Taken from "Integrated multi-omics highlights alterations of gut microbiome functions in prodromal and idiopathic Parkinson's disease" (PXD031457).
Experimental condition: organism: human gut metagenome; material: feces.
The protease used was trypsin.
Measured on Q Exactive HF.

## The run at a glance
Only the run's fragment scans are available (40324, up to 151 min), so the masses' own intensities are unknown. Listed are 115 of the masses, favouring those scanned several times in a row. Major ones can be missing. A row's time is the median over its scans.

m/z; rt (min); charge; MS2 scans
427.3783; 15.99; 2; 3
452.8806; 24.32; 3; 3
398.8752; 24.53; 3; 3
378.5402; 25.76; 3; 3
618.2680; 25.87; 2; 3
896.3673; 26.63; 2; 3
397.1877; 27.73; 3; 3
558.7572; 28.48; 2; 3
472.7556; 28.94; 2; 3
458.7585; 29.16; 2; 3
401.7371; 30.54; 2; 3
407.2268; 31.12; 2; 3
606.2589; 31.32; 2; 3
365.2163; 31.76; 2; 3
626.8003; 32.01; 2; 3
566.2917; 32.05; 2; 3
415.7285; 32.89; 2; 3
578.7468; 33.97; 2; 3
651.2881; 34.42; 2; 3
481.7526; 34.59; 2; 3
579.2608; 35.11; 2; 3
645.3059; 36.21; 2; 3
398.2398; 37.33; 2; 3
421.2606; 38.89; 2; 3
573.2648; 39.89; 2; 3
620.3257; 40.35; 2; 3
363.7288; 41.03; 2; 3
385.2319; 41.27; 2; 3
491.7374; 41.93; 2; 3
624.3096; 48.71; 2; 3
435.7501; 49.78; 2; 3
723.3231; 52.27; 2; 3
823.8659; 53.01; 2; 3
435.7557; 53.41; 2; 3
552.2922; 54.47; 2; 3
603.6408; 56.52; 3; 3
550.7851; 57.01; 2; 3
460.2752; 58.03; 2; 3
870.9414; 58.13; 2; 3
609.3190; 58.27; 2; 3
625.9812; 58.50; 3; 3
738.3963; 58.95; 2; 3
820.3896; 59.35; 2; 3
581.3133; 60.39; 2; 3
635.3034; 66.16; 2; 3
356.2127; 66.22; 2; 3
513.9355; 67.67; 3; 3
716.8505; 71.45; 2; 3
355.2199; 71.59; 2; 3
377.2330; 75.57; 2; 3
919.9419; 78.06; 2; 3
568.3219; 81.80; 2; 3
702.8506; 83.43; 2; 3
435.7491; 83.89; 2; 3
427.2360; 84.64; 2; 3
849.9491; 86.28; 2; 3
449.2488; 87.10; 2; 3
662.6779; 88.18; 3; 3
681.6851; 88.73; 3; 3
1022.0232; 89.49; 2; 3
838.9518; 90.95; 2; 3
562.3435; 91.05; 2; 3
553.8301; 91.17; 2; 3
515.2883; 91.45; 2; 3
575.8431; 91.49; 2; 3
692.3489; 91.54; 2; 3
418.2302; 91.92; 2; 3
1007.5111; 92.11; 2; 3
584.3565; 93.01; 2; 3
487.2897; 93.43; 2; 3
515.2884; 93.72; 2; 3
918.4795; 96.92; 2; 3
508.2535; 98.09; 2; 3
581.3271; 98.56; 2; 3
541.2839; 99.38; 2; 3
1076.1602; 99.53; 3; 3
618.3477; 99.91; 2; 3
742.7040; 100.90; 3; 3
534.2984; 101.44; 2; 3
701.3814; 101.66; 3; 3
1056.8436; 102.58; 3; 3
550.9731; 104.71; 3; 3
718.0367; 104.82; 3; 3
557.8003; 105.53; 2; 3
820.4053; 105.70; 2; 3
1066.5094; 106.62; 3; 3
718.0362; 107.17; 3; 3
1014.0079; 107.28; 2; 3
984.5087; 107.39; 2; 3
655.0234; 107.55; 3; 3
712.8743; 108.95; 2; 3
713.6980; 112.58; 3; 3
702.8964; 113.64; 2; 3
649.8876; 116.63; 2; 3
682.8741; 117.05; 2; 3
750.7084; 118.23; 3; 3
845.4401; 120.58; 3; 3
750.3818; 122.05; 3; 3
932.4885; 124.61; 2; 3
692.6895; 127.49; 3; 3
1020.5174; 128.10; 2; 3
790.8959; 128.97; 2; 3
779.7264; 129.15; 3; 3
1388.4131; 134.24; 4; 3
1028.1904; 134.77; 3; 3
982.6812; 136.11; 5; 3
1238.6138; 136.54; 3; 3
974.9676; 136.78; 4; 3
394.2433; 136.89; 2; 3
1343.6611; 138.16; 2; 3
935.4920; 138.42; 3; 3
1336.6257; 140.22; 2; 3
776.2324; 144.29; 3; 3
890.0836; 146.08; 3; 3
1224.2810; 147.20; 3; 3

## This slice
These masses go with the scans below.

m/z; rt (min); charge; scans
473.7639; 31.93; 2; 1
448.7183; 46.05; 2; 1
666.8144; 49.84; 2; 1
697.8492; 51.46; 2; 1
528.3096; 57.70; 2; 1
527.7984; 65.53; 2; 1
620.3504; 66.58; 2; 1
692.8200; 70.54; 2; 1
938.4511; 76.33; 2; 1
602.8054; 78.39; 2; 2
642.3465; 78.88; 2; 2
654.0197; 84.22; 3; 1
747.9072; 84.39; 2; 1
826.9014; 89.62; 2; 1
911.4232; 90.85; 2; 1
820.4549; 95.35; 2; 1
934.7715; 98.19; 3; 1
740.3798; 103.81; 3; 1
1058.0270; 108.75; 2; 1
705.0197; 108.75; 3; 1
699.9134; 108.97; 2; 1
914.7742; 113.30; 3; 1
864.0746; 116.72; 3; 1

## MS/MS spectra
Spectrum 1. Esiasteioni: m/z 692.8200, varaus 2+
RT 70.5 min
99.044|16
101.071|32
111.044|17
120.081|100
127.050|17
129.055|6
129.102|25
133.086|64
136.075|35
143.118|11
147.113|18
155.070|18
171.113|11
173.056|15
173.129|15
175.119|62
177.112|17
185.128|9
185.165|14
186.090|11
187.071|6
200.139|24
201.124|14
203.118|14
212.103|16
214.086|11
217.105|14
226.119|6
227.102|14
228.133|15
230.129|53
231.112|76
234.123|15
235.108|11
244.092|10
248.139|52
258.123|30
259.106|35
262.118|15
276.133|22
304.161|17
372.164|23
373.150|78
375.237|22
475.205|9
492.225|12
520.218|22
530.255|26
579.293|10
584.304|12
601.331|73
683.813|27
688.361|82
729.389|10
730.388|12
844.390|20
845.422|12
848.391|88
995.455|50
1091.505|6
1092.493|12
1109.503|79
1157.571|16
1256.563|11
Best match: QFNFC(cam)SPETVR, secure
Assignments: immonium F = 120.081; y7 = 848.391; y6 = 688.361; y9 = 1109.503; b3-NH3 = 373.150; y5 = 601.331; y1 = 175.119; a2 = 248.139; y8 = 995.455; b2-NH3 = 259.106; a1 = 101.071; b2-H2O = 258.123; p-H2O++ = 683.813; b3-H2O = 372.164; y3 = 375.237; b2 = 276.133; b4-NH3 = 520.218; FN internal = 262.118; TV-CO internal = 173.129; FN-CO internal = 234.123; TV internal = 201.124; PE internal = 227.102; y5-NH3 = 584.304; y10 = 1256.563; y9-H2O = 1091.505

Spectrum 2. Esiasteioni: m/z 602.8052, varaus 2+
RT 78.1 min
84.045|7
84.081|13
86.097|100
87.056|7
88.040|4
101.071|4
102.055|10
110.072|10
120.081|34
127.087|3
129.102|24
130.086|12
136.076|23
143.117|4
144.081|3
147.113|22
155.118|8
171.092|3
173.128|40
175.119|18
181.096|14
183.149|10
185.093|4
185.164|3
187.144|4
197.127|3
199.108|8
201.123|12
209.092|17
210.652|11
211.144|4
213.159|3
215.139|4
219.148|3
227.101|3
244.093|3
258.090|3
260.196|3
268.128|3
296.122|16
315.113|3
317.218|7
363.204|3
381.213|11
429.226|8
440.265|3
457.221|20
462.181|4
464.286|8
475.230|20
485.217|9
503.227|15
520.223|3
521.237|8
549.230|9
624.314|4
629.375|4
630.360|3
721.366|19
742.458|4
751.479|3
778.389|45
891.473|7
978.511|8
Best match: EPSLGPC(cam)FGIK, secure
Assignments: immonium L/I = 86.097; y7 = 778.389; SL-CO internal = 173.128; immonium F = 120.081; y1-H2O = 129.102; y1 = 147.113; y6 = 721.366; b2-H2O = 209.092; b3-H2O = 296.122; immonium K-NH3 = 84.081; y1-NH3 = 130.086; SL internal = 201.123; a1 = 102.055; y9 = 978.511; a2 = 199.108; y4 = 464.286; immonium E-H2O = 84.045; y3 = 317.218; y8 = 891.473; GPC(cam)F internal = 462.181; y5 = 624.314; PS internal = 185.093; y2 = 260.196; b2 = 227.101; PC(cam) internal = 258.090; GPC(cam) internal = 315.113

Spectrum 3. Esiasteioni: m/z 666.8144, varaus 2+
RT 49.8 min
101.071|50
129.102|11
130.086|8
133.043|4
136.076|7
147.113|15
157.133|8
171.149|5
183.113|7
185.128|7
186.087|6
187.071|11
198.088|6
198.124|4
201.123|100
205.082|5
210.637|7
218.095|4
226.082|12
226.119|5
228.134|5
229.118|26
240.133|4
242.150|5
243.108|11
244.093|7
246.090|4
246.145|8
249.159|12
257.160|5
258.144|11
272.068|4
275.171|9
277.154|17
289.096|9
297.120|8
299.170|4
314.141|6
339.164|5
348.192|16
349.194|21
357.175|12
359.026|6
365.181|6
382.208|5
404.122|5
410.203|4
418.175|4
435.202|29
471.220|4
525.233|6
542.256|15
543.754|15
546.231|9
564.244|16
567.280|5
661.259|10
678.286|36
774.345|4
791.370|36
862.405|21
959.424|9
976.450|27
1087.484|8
Best match: DLQNALNEC(cam)QK, secure
Assignments: a2 = 201.123; immonium Q = 101.071; y6 = 791.370; y5 = 678.286; y3 = 435.202; y8 = 976.450; b2 = 229.118; y7 = 862.405; y4 = 564.244; b5 = 542.256; y1 = 147.113; y9-H2O++ = 543.754; b3 = 357.175; NE-H2O internal = 226.082; QN internal = 243.108; y1-H2O = 129.102; y2-NH3 = 258.144; y5-NH3 = 661.259; y8-NH3 = 959.424; C(cam)Q internal = 289.096; y4-H2O = 546.231; y2 = 275.171; AL-CO internal = 157.133; y9-NH3 = 1087.484; y1-NH3 = 130.086; AL internal = 185.128; NE internal = 244.093; b5-NH3 = 525.233; QNA internal = 314.141; NA internal = 186.087; LQ internal = 242.150; y2-H2O = 257.160; NEC(cam) internal = 404.122; LN internal = 228.134; b3-H2O = 339.164; NAL internal = 299.170; b4 = 471.220; y3-NH3 = 418.175; y6-NH3 = 774.345; immonium C(cam) = 133.043

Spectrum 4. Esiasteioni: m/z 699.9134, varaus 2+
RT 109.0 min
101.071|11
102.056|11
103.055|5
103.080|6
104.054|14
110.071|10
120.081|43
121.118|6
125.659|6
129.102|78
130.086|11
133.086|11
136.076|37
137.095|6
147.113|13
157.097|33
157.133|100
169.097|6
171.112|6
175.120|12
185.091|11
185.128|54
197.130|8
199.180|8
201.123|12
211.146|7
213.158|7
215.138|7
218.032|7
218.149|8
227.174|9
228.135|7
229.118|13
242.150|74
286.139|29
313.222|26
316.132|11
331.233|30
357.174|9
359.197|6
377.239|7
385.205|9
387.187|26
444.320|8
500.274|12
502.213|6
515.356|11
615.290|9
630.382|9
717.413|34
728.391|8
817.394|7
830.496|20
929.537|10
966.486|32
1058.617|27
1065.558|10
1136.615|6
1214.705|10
Best match: AIGVEVISDAILAK, secure
Assignments: a2 = 157.133; y1-H2O = 129.102; b3 = 242.150; b2 = 185.128; y7 = 717.413; GV internal = 157.097; y3 = 331.233; GVE internal = 286.139; y10 = 1058.617; ISDA internal = 387.187; y3-H2O = 313.222; y8 = 830.496; y1 = 147.113; VE internal = 229.118; y2-NH3 = 201.123; y5 = 515.356; y1-NH3 = 130.086; immonium E = 102.056; y12 = 1214.705; GVEV internal = 385.205; IL internal = 227.174; y6 = 630.382; y4 = 444.320; IL-CO internal = 199.180; y2 = 218.149; VI internal = 213.158; IG internal = 171.112

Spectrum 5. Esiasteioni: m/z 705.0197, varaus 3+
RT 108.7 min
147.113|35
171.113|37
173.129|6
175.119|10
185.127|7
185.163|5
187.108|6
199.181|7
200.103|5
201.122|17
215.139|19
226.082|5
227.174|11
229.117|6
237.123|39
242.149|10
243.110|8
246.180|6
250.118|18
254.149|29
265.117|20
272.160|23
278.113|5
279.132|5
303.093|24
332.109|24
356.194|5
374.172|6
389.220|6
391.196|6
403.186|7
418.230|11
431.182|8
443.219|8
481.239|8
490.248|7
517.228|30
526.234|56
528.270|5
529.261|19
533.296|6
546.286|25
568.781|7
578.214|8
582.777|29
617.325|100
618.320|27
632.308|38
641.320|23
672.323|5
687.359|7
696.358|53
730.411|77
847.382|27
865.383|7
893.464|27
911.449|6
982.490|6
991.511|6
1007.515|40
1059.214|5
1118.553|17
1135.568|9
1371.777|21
Best match: GLTYTDDVLQNYLAQDGVK, secure
Assignments: y6 = 617.325; y7 = 730.411; y9 = 1007.515; TY-CO internal = 237.123; b2 = 171.113; y1 = 147.113; b3-H2O = 254.149; b8-H2O = 847.382; y8 = 893.464; y6 M+1 = 618.320; y5 = 546.286; TDD internal = 332.109; b3 = 272.160; TY internal = 265.117; LT internal = 215.139; y5-NH3 = 529.261; NY-CO internal = 250.118; y10-NH3 = 1118.553; y4 = 418.230; LQ internal = 242.149; y10 = 1135.568; DDVL internal = 443.219; TDDV internal = 431.182; QN internal = 243.110; b8 = 865.383; LA internal = 185.127; y2 = 246.180; NYL internal = 391.196; y5-H2O = 528.270; AQ internal = 200.103; LQN internal = 356.194; NY internal = 278.113

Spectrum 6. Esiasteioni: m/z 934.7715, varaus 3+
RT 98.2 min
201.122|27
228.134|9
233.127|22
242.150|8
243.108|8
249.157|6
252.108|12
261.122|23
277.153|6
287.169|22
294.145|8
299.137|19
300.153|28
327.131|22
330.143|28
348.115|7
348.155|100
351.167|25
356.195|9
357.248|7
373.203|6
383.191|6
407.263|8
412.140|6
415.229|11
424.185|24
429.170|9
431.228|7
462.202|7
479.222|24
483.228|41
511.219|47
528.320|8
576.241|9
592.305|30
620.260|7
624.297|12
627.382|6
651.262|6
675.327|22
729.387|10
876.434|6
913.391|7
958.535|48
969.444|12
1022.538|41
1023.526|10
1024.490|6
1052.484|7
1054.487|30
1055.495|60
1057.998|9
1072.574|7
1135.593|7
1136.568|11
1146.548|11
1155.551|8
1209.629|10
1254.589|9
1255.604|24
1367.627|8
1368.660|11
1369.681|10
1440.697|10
Best match: SPYYINQADFVAC(cam)HNPAYVIQGM(ox)K, probable
Assignments: b3 = 348.155; y9-CH4SO = 958.535; b4 = 511.219; a4 = 483.228; y9 = 1022.538; y5 = 592.305; b3-H2O = 330.143; y3 = 351.167; y4 = 479.222; PYY internal = 424.185; y3-CH4SO = 287.169; b5 = 624.297; y10 = 1136.568; y4-CH4SO = 415.229; y20++ = 1146.548; y9 M+1 = 1023.526; y11-CH4SO = 1209.629; b12 = 1369.681; y13-CH4SO = 1440.697; NQAD internal = 429.170; INQ internal = 356.195; y5-CH4SO = 528.320; y2 = 294.145; y4-NH3 = 462.202; y10-CH4SO = 1072.574; b9 = 1052.484; PAYV internal = 431.228; y18-NH3++ = 1024.490; C(cam)HN internal = 412.140; y6-CH4SO = 627.382

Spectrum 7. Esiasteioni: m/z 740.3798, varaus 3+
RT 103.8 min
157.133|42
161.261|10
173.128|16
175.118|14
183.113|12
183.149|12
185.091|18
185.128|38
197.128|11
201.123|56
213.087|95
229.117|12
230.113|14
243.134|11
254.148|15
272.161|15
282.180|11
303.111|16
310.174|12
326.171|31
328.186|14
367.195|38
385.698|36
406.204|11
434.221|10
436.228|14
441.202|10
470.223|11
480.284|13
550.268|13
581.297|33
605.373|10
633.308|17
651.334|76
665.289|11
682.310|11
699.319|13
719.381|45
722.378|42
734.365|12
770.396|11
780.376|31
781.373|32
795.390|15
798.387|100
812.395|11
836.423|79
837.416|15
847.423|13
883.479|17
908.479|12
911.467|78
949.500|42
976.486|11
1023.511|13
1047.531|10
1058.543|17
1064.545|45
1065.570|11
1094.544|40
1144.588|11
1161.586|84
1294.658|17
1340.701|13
Best match: VAGHANTFIFPDINAGNIGYK, secure
Assignments: b8 = 798.387; PD internal = 213.087; y11 = 1161.586; y8 = 836.423; b9 = 911.467; DI-CO internal = 201.123; y10 = 1064.545; y7 = 722.378; y9 = 949.500; y3 = 367.195; y11++ = 581.297; b8-NH3 = 781.373; b8-H2O = 780.376; b7++ = 326.171; PD-CO internal = 185.091; b7-H2O = 633.308; a9 = 883.479; b10 = 1058.543; y8 M+1 = 837.416; b5 = 436.228; y4 = 480.284; b6 = 550.268; p-H2O+++ = 734.365; DI internal = 229.117; y2 = 310.174; a8 = 770.396

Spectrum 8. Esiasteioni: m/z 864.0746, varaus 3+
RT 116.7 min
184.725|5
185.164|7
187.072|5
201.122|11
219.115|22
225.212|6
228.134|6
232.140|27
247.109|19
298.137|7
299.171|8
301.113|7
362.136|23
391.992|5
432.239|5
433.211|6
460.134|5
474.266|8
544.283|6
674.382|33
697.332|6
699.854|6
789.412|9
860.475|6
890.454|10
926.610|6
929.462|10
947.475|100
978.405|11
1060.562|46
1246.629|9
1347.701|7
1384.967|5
Best match: M(ox)VDVSDDSLYTTWIGTDSLLEGR with an M+1 precursor, secure
Assignments: y9 = 947.475; y10 = 1060.562; y6 = 674.382; y2 = 232.140; b3 = 362.136; a2 = 219.115; b2 = 247.109; SL internal = 201.122; b9 = 978.405; y9-H2O = 929.462; y8 = 890.454; y11 = 1246.629; y7 = 789.412; y4 = 474.266; y12 = 1347.701; b3-CH4SO = 298.137; EG internal = 187.072

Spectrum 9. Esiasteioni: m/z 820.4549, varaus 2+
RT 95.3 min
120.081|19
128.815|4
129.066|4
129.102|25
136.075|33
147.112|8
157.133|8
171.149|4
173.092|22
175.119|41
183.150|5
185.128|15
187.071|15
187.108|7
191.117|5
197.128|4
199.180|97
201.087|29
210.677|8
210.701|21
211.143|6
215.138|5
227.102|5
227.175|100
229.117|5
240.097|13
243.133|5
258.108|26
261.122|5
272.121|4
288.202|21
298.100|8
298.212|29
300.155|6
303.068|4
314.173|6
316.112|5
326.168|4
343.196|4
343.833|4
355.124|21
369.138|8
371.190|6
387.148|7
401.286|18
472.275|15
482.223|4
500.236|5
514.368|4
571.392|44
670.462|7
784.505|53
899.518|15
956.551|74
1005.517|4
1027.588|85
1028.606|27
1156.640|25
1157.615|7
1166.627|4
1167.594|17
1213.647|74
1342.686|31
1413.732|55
Best match: ILAEGEAGDNVGLLLR, secure
Assignments: b2 = 227.175; a2 = 199.180; y10 = 1027.588; y9 = 956.551; y12 = 1213.647; y14 = 1413.732; y7 = 784.505; y5 = 571.392; y1 = 175.119; y13 = 1342.686; AE internal = 201.087; b3 = 298.212; y10 M+1 = 1028.606; AEG internal = 258.108; y11 = 1156.640; AE-CO internal = 173.092; y2 = 288.202; y3 = 401.286; EG internal = 187.071; LA internal = 185.128; AEG-H2O internal = 240.097; EGE-H2O internal = 298.100; LA-CO internal = 157.133; AEGE internal = 387.148; y6 = 670.462; LAE internal = 314.173; LAEG internal = 371.190; EGE internal = 316.112; AG internal = 129.066; y4 = 514.368

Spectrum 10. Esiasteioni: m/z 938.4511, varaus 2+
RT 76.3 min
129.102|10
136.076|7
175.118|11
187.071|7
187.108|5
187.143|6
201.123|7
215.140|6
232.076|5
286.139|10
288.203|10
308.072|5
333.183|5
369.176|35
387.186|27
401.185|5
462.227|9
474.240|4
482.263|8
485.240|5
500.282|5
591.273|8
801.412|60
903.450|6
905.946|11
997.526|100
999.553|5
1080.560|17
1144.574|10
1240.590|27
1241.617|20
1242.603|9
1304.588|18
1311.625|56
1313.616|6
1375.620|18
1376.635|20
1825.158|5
Best match: ADVTIAC(cam)M(ox)PVPIEEASR with an M+1 precursor, secure
Assignments: y9 = 997.526; y7 = 801.412; y12-CH4SO = 1311.625; b4-H2O = 369.176; y11-CH4SO = 1240.590; b4 = 387.186; y12 M+1 = 1376.635; y12 = 1375.620; y11 = 1304.588; y10-CH4SO = 1080.560; y1 = 175.118; p-CH4SO++ = 905.946; b3 = 286.139; y10 = 1144.574; y4 = 462.227; y5 = 591.273; b5-H2O = 482.263; b2 = 187.071; VT internal = 201.123; TI internal = 215.140; TI-CO internal = 187.143; AC(cam) internal = 232.076; y3 = 333.183; C(cam)M(ox) internal = 308.072; b5 = 500.282

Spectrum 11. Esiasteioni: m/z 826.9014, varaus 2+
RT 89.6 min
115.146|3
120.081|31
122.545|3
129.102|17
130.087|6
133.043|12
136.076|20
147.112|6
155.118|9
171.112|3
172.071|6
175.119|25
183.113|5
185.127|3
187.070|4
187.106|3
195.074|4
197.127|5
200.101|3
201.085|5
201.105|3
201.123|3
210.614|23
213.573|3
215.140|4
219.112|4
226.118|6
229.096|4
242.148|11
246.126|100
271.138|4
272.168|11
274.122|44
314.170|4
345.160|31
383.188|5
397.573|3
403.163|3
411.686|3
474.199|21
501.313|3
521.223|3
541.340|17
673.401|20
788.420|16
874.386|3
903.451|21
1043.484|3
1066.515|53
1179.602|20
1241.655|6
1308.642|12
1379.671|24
Best match: C(cam)IAEIYDDATAAAIR, secure
Assignments: a2 = 246.126; y10 = 1066.515; b2 = 274.122; b3 = 345.160; y1 = 175.119; y13 = 1379.671; b4 = 474.199; y9 = 903.451; y7 = 673.401; y11 = 1179.602; immonium Y = 136.076; y8 = 788.420; a1 = 133.043; y12 = 1308.642; AE internal = 201.085; DA internal = 187.070; IAE internal = 314.170; y5 = 501.313; IA internal = 185.127; EIYD internal = 521.223

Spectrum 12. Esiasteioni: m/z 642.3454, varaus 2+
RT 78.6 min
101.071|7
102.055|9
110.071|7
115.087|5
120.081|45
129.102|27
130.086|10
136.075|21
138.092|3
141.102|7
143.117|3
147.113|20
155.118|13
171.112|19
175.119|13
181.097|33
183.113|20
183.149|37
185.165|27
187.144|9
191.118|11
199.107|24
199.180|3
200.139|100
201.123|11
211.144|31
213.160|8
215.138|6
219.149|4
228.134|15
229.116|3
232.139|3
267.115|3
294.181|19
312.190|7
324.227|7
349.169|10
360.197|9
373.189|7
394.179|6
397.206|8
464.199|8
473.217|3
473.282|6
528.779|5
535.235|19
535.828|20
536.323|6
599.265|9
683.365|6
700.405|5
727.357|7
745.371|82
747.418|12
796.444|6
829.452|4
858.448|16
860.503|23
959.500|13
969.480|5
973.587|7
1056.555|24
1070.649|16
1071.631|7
Best match: NLPTLPIADSDK, secure
Assignments: a2 = 200.139; y7 = 745.371; y1-H2O = 129.102; y10 = 1056.555; y1 = 147.113; y5 = 535.235; LPT-H2O internal = 294.181; y8 = 858.448; b2 = 228.134; y9 = 959.500; y3 = 349.169; y1-NH3 = 130.086; PIADSD internal = 599.265; PIAD internal = 397.206; y4 = 464.199; LPT internal = 312.190; LPI internal = 324.227; y7++ = 373.189; y7-H2O = 727.357; y10++ = 528.779

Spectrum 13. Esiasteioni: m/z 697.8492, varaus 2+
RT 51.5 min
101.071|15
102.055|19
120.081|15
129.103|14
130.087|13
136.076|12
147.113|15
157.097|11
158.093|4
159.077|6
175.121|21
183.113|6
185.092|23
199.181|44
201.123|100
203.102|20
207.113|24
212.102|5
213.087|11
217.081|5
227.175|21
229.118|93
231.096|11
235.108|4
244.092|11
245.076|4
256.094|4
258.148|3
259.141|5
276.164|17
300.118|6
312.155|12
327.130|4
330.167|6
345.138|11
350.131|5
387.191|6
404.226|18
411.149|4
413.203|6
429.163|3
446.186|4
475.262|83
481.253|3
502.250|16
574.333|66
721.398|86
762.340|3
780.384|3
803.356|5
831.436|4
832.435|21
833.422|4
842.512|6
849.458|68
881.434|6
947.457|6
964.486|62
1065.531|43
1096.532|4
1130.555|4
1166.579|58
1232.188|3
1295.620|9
Best match: VETTDQFVAQTR, secure
Assignments: a2 = 201.123; b2 = 229.118; y6 = 721.398; y4 = 475.262; y7 = 849.458; y5 = 574.333; y8 = 964.486; y10 = 1166.579; y9 = 1065.531; TT-H2O internal = 185.092; y1 = 175.121; y7-NH3 = 832.435; TT internal = 203.102; immonium E = 102.055; y3 = 404.226; y2 = 276.164; immonium F = 120.081; immonium Q = 101.071; b3-H2O = 312.155; DQ internal = 244.092; ET-H2O internal = 213.087; ET internal = 231.096; TDQ internal = 345.138; y11 = 1295.620; b3 = 330.167; y8-NH3 = 947.457; b4-H2O = 413.203; b7-H2O = 803.356; y2-NH3 = 259.141; TD internal = 217.081; y1-NH3 = 158.093; y7-H2O = 831.436; TDQ-H2O internal = 327.130; TTDQ internal = 446.186

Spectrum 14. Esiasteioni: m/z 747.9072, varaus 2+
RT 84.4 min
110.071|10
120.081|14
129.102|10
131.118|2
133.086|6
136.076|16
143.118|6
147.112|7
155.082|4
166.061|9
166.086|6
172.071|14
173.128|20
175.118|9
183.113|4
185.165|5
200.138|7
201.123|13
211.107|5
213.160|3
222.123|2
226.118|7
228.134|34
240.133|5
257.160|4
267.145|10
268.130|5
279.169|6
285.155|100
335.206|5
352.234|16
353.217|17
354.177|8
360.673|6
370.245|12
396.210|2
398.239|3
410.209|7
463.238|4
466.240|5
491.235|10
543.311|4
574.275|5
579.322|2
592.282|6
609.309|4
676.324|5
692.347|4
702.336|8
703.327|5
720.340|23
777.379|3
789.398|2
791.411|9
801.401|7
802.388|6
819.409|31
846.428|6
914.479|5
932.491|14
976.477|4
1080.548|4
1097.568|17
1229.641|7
Best match: INGIPQQHTQVLF, probable
Assignments: b3 = 285.155; b2 = 228.134; PQQHTQ internal = 720.340; y9 = 1097.568; immonium F = 120.081; a4 = 370.245; b3-H2O = 267.145; PQQH internal = 491.235; immonium H = 110.071; PQQ internal = 354.177; a2 = 200.138; y1 = 166.086; PQQHT internal = 592.282; y2 = 279.169; HTQV internal = 466.240; b2-NH3 = 211.107; b3-NH3 = 268.130; a3 = 257.160; y9-NH3 = 1080.548; b4 = 398.239

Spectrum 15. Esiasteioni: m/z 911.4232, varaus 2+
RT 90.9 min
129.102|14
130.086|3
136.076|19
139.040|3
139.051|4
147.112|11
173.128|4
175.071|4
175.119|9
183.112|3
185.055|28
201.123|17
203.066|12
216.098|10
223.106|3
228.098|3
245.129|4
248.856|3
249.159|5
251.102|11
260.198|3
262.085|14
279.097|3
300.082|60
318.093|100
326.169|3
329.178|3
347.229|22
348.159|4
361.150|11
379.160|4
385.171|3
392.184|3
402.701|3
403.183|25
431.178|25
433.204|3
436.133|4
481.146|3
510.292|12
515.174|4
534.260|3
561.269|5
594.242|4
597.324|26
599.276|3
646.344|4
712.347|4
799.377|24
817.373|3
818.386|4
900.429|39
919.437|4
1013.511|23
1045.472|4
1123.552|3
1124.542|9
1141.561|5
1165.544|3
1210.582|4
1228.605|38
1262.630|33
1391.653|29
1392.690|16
Best match: DSDIYSQLTSDSYSLK, secure
Assignments: b3 = 318.093; b3-H2O = 300.082; y8 = 900.429; y11 = 1228.605; y12 = 1391.653; b2-H2O = 185.055; y5 = 597.324; a4 = 403.183; b4 = 431.178; y7 = 799.377; y9 = 1013.511; y3 = 347.229; immonium Y = 136.076; SL internal = 201.123; y1-H2O = 129.102; y4 = 510.292; b2 = 203.066; y1 = 147.112; YSQ-H2O internal = 361.150; YS internal = 251.102; SQ internal = 216.098; y10-NH3 = 1124.542; y10 = 1141.561; YSQ internal = 379.160; y11-H2O = 1210.582; a2 = 175.071; SL-CO internal = 173.128; y6 = 712.347; b5 = 594.242; y1-NH3 = 130.086; y10-H2O = 1123.552; SQL internal = 329.178; y2 = 260.198; YS-CO internal = 223.106; SL-H2O internal = 183.112; DIY internal = 392.184

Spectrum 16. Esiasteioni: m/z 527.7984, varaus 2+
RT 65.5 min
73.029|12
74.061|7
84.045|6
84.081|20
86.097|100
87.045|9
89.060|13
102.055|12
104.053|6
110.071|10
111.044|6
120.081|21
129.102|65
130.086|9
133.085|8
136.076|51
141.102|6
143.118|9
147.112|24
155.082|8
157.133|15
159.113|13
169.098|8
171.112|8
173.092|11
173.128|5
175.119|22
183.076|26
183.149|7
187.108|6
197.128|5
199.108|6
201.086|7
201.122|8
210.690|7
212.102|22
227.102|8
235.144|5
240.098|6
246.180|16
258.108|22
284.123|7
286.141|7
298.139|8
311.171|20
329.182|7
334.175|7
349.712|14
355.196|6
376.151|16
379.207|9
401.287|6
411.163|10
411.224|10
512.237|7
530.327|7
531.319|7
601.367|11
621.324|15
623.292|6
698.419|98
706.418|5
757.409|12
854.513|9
Best match: EAGVPAELIR, secure
Assignments: immonium L/I = 86.097; y6 = 698.419; b2-H2O = 183.076; y1 = 175.119; b3 = 258.108; y6++ = 349.712; a1 = 102.055; a2 = 173.092; y5 = 601.367; PAEL internal = 411.224; y8 = 854.513; PAE internal = 298.139; b2 = 201.086; y4 = 530.327; b3-H2O = 240.098; y3 = 401.287; immonium E-H2O = 84.045

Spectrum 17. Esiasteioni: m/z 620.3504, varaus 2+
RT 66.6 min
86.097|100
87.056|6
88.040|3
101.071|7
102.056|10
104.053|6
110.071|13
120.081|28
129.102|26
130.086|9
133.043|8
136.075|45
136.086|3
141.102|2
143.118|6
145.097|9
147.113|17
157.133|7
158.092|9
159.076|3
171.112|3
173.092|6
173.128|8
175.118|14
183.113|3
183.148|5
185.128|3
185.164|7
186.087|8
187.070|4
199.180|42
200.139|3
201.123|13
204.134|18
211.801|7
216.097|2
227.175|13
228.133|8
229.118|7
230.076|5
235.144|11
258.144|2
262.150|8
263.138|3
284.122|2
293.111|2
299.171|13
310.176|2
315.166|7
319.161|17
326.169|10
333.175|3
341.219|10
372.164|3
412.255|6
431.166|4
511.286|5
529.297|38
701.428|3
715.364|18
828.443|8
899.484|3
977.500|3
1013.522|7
Best match: IINALGEPIDGK, secure
Assignments: immonium L/I = 86.097; a2 = 199.180; y5 = 529.297; y1-H2O = 129.102; y7 = 715.364; y2 = 204.134; y1 = 147.113; y3 = 319.161; INA internal = 299.171; b2 = 227.175; ID-CO internal = 201.123; b3 = 341.219; immonium E = 102.056; PID internal = 326.169; y1-NH3 = 130.086; NA-CO internal = 158.092; IN internal = 228.133; NA internal = 186.087; y8 = 828.443; AL-CO internal = 157.133; y10 = 1013.522; ID internal = 229.118; LG-CO internal = 143.118; immonium N = 87.056; b4 = 412.255; y5-H2O = 511.286; GE internal = 187.070; IN-CO internal = 200.139; AL internal = 185.128; LG internal = 171.112; immonium D = 88.040; GE-CO internal = 159.076; y9 = 899.484; GEP internal = 284.122

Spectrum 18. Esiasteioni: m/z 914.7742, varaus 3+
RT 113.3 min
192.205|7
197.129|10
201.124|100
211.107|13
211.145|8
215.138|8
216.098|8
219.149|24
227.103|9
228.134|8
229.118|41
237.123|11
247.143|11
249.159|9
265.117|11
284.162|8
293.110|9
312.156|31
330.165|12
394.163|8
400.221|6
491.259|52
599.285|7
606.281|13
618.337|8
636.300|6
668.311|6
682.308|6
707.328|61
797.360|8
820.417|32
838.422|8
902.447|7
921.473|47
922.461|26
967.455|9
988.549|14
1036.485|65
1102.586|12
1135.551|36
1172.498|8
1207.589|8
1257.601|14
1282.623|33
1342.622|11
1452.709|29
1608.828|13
Best match: EVTYEGYGPHGVAVFVDTLTDNTTR with an M+1 precursor, secure
Assignments: a2 = 201.124; y9 = 1036.485; y6 = 707.328; y4 = 491.259; y8 = 921.473; b2 = 229.118; y10 = 1135.551; y11 = 1282.623; y7 = 820.417; b3-H2O = 312.156; y13 = 1452.709; VF-CO internal = 219.149; y15 = 1608.828; y5 = 606.281; b2-H2O = 211.107; b3 = 330.165; TY internal = 265.117; y4-H2O++ = 237.123; VF internal = 247.143; b13-H2O = 1342.622; TL-H2O internal = 197.129; YE internal = 293.110; TYE internal = 394.163; GVA internal = 228.134; b11-H2O = 1172.498; TL internal = 215.138; NT internal = 216.098; b12-H2O++ = 636.300

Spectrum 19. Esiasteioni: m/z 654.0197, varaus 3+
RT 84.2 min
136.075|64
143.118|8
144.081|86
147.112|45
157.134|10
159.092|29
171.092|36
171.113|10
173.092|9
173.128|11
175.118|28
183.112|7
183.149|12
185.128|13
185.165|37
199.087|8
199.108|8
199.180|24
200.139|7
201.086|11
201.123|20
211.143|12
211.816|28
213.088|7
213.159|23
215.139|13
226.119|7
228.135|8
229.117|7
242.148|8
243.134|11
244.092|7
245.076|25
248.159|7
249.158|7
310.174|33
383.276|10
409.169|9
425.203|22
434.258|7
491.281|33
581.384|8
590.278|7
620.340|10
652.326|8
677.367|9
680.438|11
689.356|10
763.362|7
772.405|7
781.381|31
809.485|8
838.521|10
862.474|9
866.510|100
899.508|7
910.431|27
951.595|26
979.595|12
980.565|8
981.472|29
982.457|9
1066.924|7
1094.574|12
Best match: IIRPTVEGLAEENIDYK, secure
Assignments: b8 = 866.510; immonium Y = 136.075; y1 = 147.112; y2 = 310.174; y6 = 781.381; y8 = 981.472; y7 = 910.431; a9 = 951.595; a2 = 199.180; y3 = 425.203; b9 = 979.595; y9 = 1094.574; b6 = 680.438; b3 = 383.276; a8 = 838.521; y5 = 652.326; b7 = 809.485; GLA internal = 242.148; b5 = 581.384; y6-H2O = 763.362

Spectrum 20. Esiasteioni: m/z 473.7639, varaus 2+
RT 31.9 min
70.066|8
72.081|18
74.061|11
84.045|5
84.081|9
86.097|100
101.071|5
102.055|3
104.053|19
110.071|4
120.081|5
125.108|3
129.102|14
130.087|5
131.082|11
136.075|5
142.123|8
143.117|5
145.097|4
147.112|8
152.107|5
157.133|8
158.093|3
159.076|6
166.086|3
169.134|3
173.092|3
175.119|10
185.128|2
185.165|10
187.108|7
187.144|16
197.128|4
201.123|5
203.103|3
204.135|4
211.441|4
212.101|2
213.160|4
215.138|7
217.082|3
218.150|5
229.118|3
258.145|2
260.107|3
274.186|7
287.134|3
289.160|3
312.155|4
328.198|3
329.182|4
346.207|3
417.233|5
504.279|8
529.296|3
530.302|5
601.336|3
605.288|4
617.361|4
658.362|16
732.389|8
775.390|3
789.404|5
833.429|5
Best match: LTDLSAQAK, secure
Assignments: immonium L/I = 86.097; a2 = 187.144; y1-H2O = 129.102; SA-CO internal = 131.082; immonium T = 74.061; immonium K-NH3 = 84.081; y5 = 504.279; y7 = 732.389; y1 = 147.112; b2 = 215.138; SA internal = 159.076; y1-NH3 = 130.087; y2-NH3 = 201.123; immonium Q = 101.071; immonium Q-NH3 = 84.045; y2 = 218.150; y8 = 833.429; y6 = 617.361; b2-H2O = 197.128; y3-NH3 = 329.182; b3-H2O = 312.155; DL internal = 229.118; y3 = 346.207; SAQ internal = 287.134; TD internal = 217.082; y3-H2O = 328.198

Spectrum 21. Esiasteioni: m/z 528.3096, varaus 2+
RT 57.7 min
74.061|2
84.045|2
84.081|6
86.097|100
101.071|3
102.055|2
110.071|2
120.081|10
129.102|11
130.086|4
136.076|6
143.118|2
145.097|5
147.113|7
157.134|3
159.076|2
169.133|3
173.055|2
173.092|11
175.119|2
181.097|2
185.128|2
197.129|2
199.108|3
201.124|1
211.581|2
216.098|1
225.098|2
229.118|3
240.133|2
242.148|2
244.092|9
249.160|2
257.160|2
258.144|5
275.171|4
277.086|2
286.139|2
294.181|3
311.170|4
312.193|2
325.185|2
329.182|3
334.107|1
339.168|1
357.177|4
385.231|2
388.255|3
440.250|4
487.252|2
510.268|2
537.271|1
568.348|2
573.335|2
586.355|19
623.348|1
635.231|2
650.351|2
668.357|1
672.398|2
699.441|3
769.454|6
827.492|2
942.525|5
Best match: IN(deam)GALPTIQK, secure
Assignments: immonium L/I = 86.097; y5 = 586.355; y1-H2O = 129.102; N(deam)GA internal = 244.092; y1 = 147.113; immonium K-NH3 = 84.081; y9 = 942.525; a3 = 258.144; b4 = 357.177; y2 = 275.171; PTIQ internal = 440.250; y1-NH3 = 130.086; immonium Q = 101.071; LPT-H2O internal = 294.181; a4 = 329.182; y3 = 388.255; b2 = 229.118; AL-CO internal = 157.134; PT internal = 199.108; y6 = 699.441; N(deam)G internal = 173.055; immonium T = 74.061; immonium Q-NH3 = 84.045; IQ internal = 242.148; AL internal = 185.128; y2-H2O = 257.160; y8 = 827.492; LPT internal = 312.193; PT-H2O internal = 181.097; y5-H2O = 568.348; b7-H2O = 650.351; b3 = 286.139; b4-H2O = 339.168; a2 = 201.124; b7 = 668.357

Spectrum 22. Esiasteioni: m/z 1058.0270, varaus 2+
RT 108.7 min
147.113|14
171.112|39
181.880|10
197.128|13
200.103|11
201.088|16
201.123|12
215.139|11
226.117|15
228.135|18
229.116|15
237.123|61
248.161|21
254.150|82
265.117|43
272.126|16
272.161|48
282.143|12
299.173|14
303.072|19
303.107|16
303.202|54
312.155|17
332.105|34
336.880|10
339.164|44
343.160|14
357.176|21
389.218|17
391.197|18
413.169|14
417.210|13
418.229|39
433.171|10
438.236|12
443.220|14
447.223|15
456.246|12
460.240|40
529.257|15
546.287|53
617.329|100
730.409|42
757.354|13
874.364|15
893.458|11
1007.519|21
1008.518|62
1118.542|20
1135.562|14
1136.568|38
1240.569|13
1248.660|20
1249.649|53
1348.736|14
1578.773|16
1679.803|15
Best match: GLTYTDDVLQN(deam)YLAQDGVK with an M+1 precursor, uncertain / GLTYTDDVLQ(deam)NYLAQDGVK with an M+1 precursor, outside chance / GLTYTDDVLQNYLAQDGVK with an M+2 precursor, outside chance
A deamidated peptide is hard to tell from a heavier isotope of the unmodified one.
Assignments (best match): y6 = 617.329; b3-H2O = 254.150; y9 = 1008.518; TY-CO internal = 237.123; y3 = 303.202; y5 = 546.287; y11 = 1249.649; b3 = 272.161; TY internal = 265.117; y7 = 730.409; y4 = 418.229; b2 = 171.112; y10 = 1136.568; TDD internal = 332.105; LQN(deam) internal = 357.176; y10-H2O = 1118.542; DGV internal = 272.126; y14 = 1578.773; y5-NH3 = 529.257; y15 = 1679.803; DDVL internal = 443.220; y12 = 1348.736; y1 = 147.113; LT-H2O internal = 197.128; b4-H2O = 417.210; DVLQ internal = 456.246; LT internal = 215.139; AQ internal = 200.103; y8 = 893.458

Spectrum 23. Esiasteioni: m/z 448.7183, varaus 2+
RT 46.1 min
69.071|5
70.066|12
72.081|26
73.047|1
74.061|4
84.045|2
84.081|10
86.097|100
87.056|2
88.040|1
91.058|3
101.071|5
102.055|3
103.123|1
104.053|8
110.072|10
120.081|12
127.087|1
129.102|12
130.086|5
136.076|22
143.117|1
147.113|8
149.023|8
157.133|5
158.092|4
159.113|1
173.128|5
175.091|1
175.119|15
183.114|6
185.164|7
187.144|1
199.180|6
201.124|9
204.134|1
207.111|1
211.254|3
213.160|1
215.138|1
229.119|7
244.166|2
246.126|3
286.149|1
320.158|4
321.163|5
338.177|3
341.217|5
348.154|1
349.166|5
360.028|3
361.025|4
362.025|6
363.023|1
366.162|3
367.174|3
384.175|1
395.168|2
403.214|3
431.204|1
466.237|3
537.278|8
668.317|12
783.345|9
Best match: IDMAQYR, secure
Assignments: immonium L/I = 86.097; immonium Y = 136.076; y1 = 175.119; y5 = 668.317; a2 = 201.124; y6 = 783.345; y4 = 537.278; immonium M = 104.053; b2 = 229.119; immonium Q = 101.071; y1-NH3 = 158.092; y3 = 466.237; y2 = 338.177; immonium Q-NH3 = 84.045; immonium D = 88.040

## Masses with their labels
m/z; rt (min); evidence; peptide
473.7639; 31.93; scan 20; LTDLSAQAK
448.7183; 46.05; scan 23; IDMAQYR
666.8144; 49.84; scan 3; DLQNALNEC(cam)QK
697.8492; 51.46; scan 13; VETTDQFVAQTR
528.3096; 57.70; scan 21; IN(deam)GALPTIQK
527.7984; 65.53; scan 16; EAGVPAELIR
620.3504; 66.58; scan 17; IINALGEPIDGK
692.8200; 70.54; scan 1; QFNFC(cam)SPETVR
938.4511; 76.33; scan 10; ADVTIAC(cam)M(ox)PVPIEEASR with an M+1 precursor
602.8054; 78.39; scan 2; EPSLGPC(cam)FGIK
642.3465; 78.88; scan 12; NLPTLPIADSDK
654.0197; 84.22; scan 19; IIRPTVEGLAEENIDYK
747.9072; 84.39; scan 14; INGIPQQHTQVLF
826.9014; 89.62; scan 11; C(cam)IAEIYDDATAAAIR
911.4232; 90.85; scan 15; DSDIYSQLTSDSYSLK
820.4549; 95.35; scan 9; ILAEGEAGDNVGLLLR
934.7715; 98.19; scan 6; SPYYINQADFVAC(cam)HNPAYVIQGM(ox)K
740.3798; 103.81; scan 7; VAGHANTFIFPDINAGNIGYK
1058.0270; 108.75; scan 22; GLTYTDDVLQN(deam)YLAQDGVK with an M+1 precursor (uncertain)
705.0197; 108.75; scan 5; GLTYTDDVLQNYLAQDGVK
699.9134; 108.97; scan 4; AIGVEVISDAILAK
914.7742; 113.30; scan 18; EVTYEGYGPHGVAVFVDTLTDNTTR with an M+1 precursor
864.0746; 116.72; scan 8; M(ox)VDVSDDSLYTTWIGTDSLLEGR with an M+1 precursor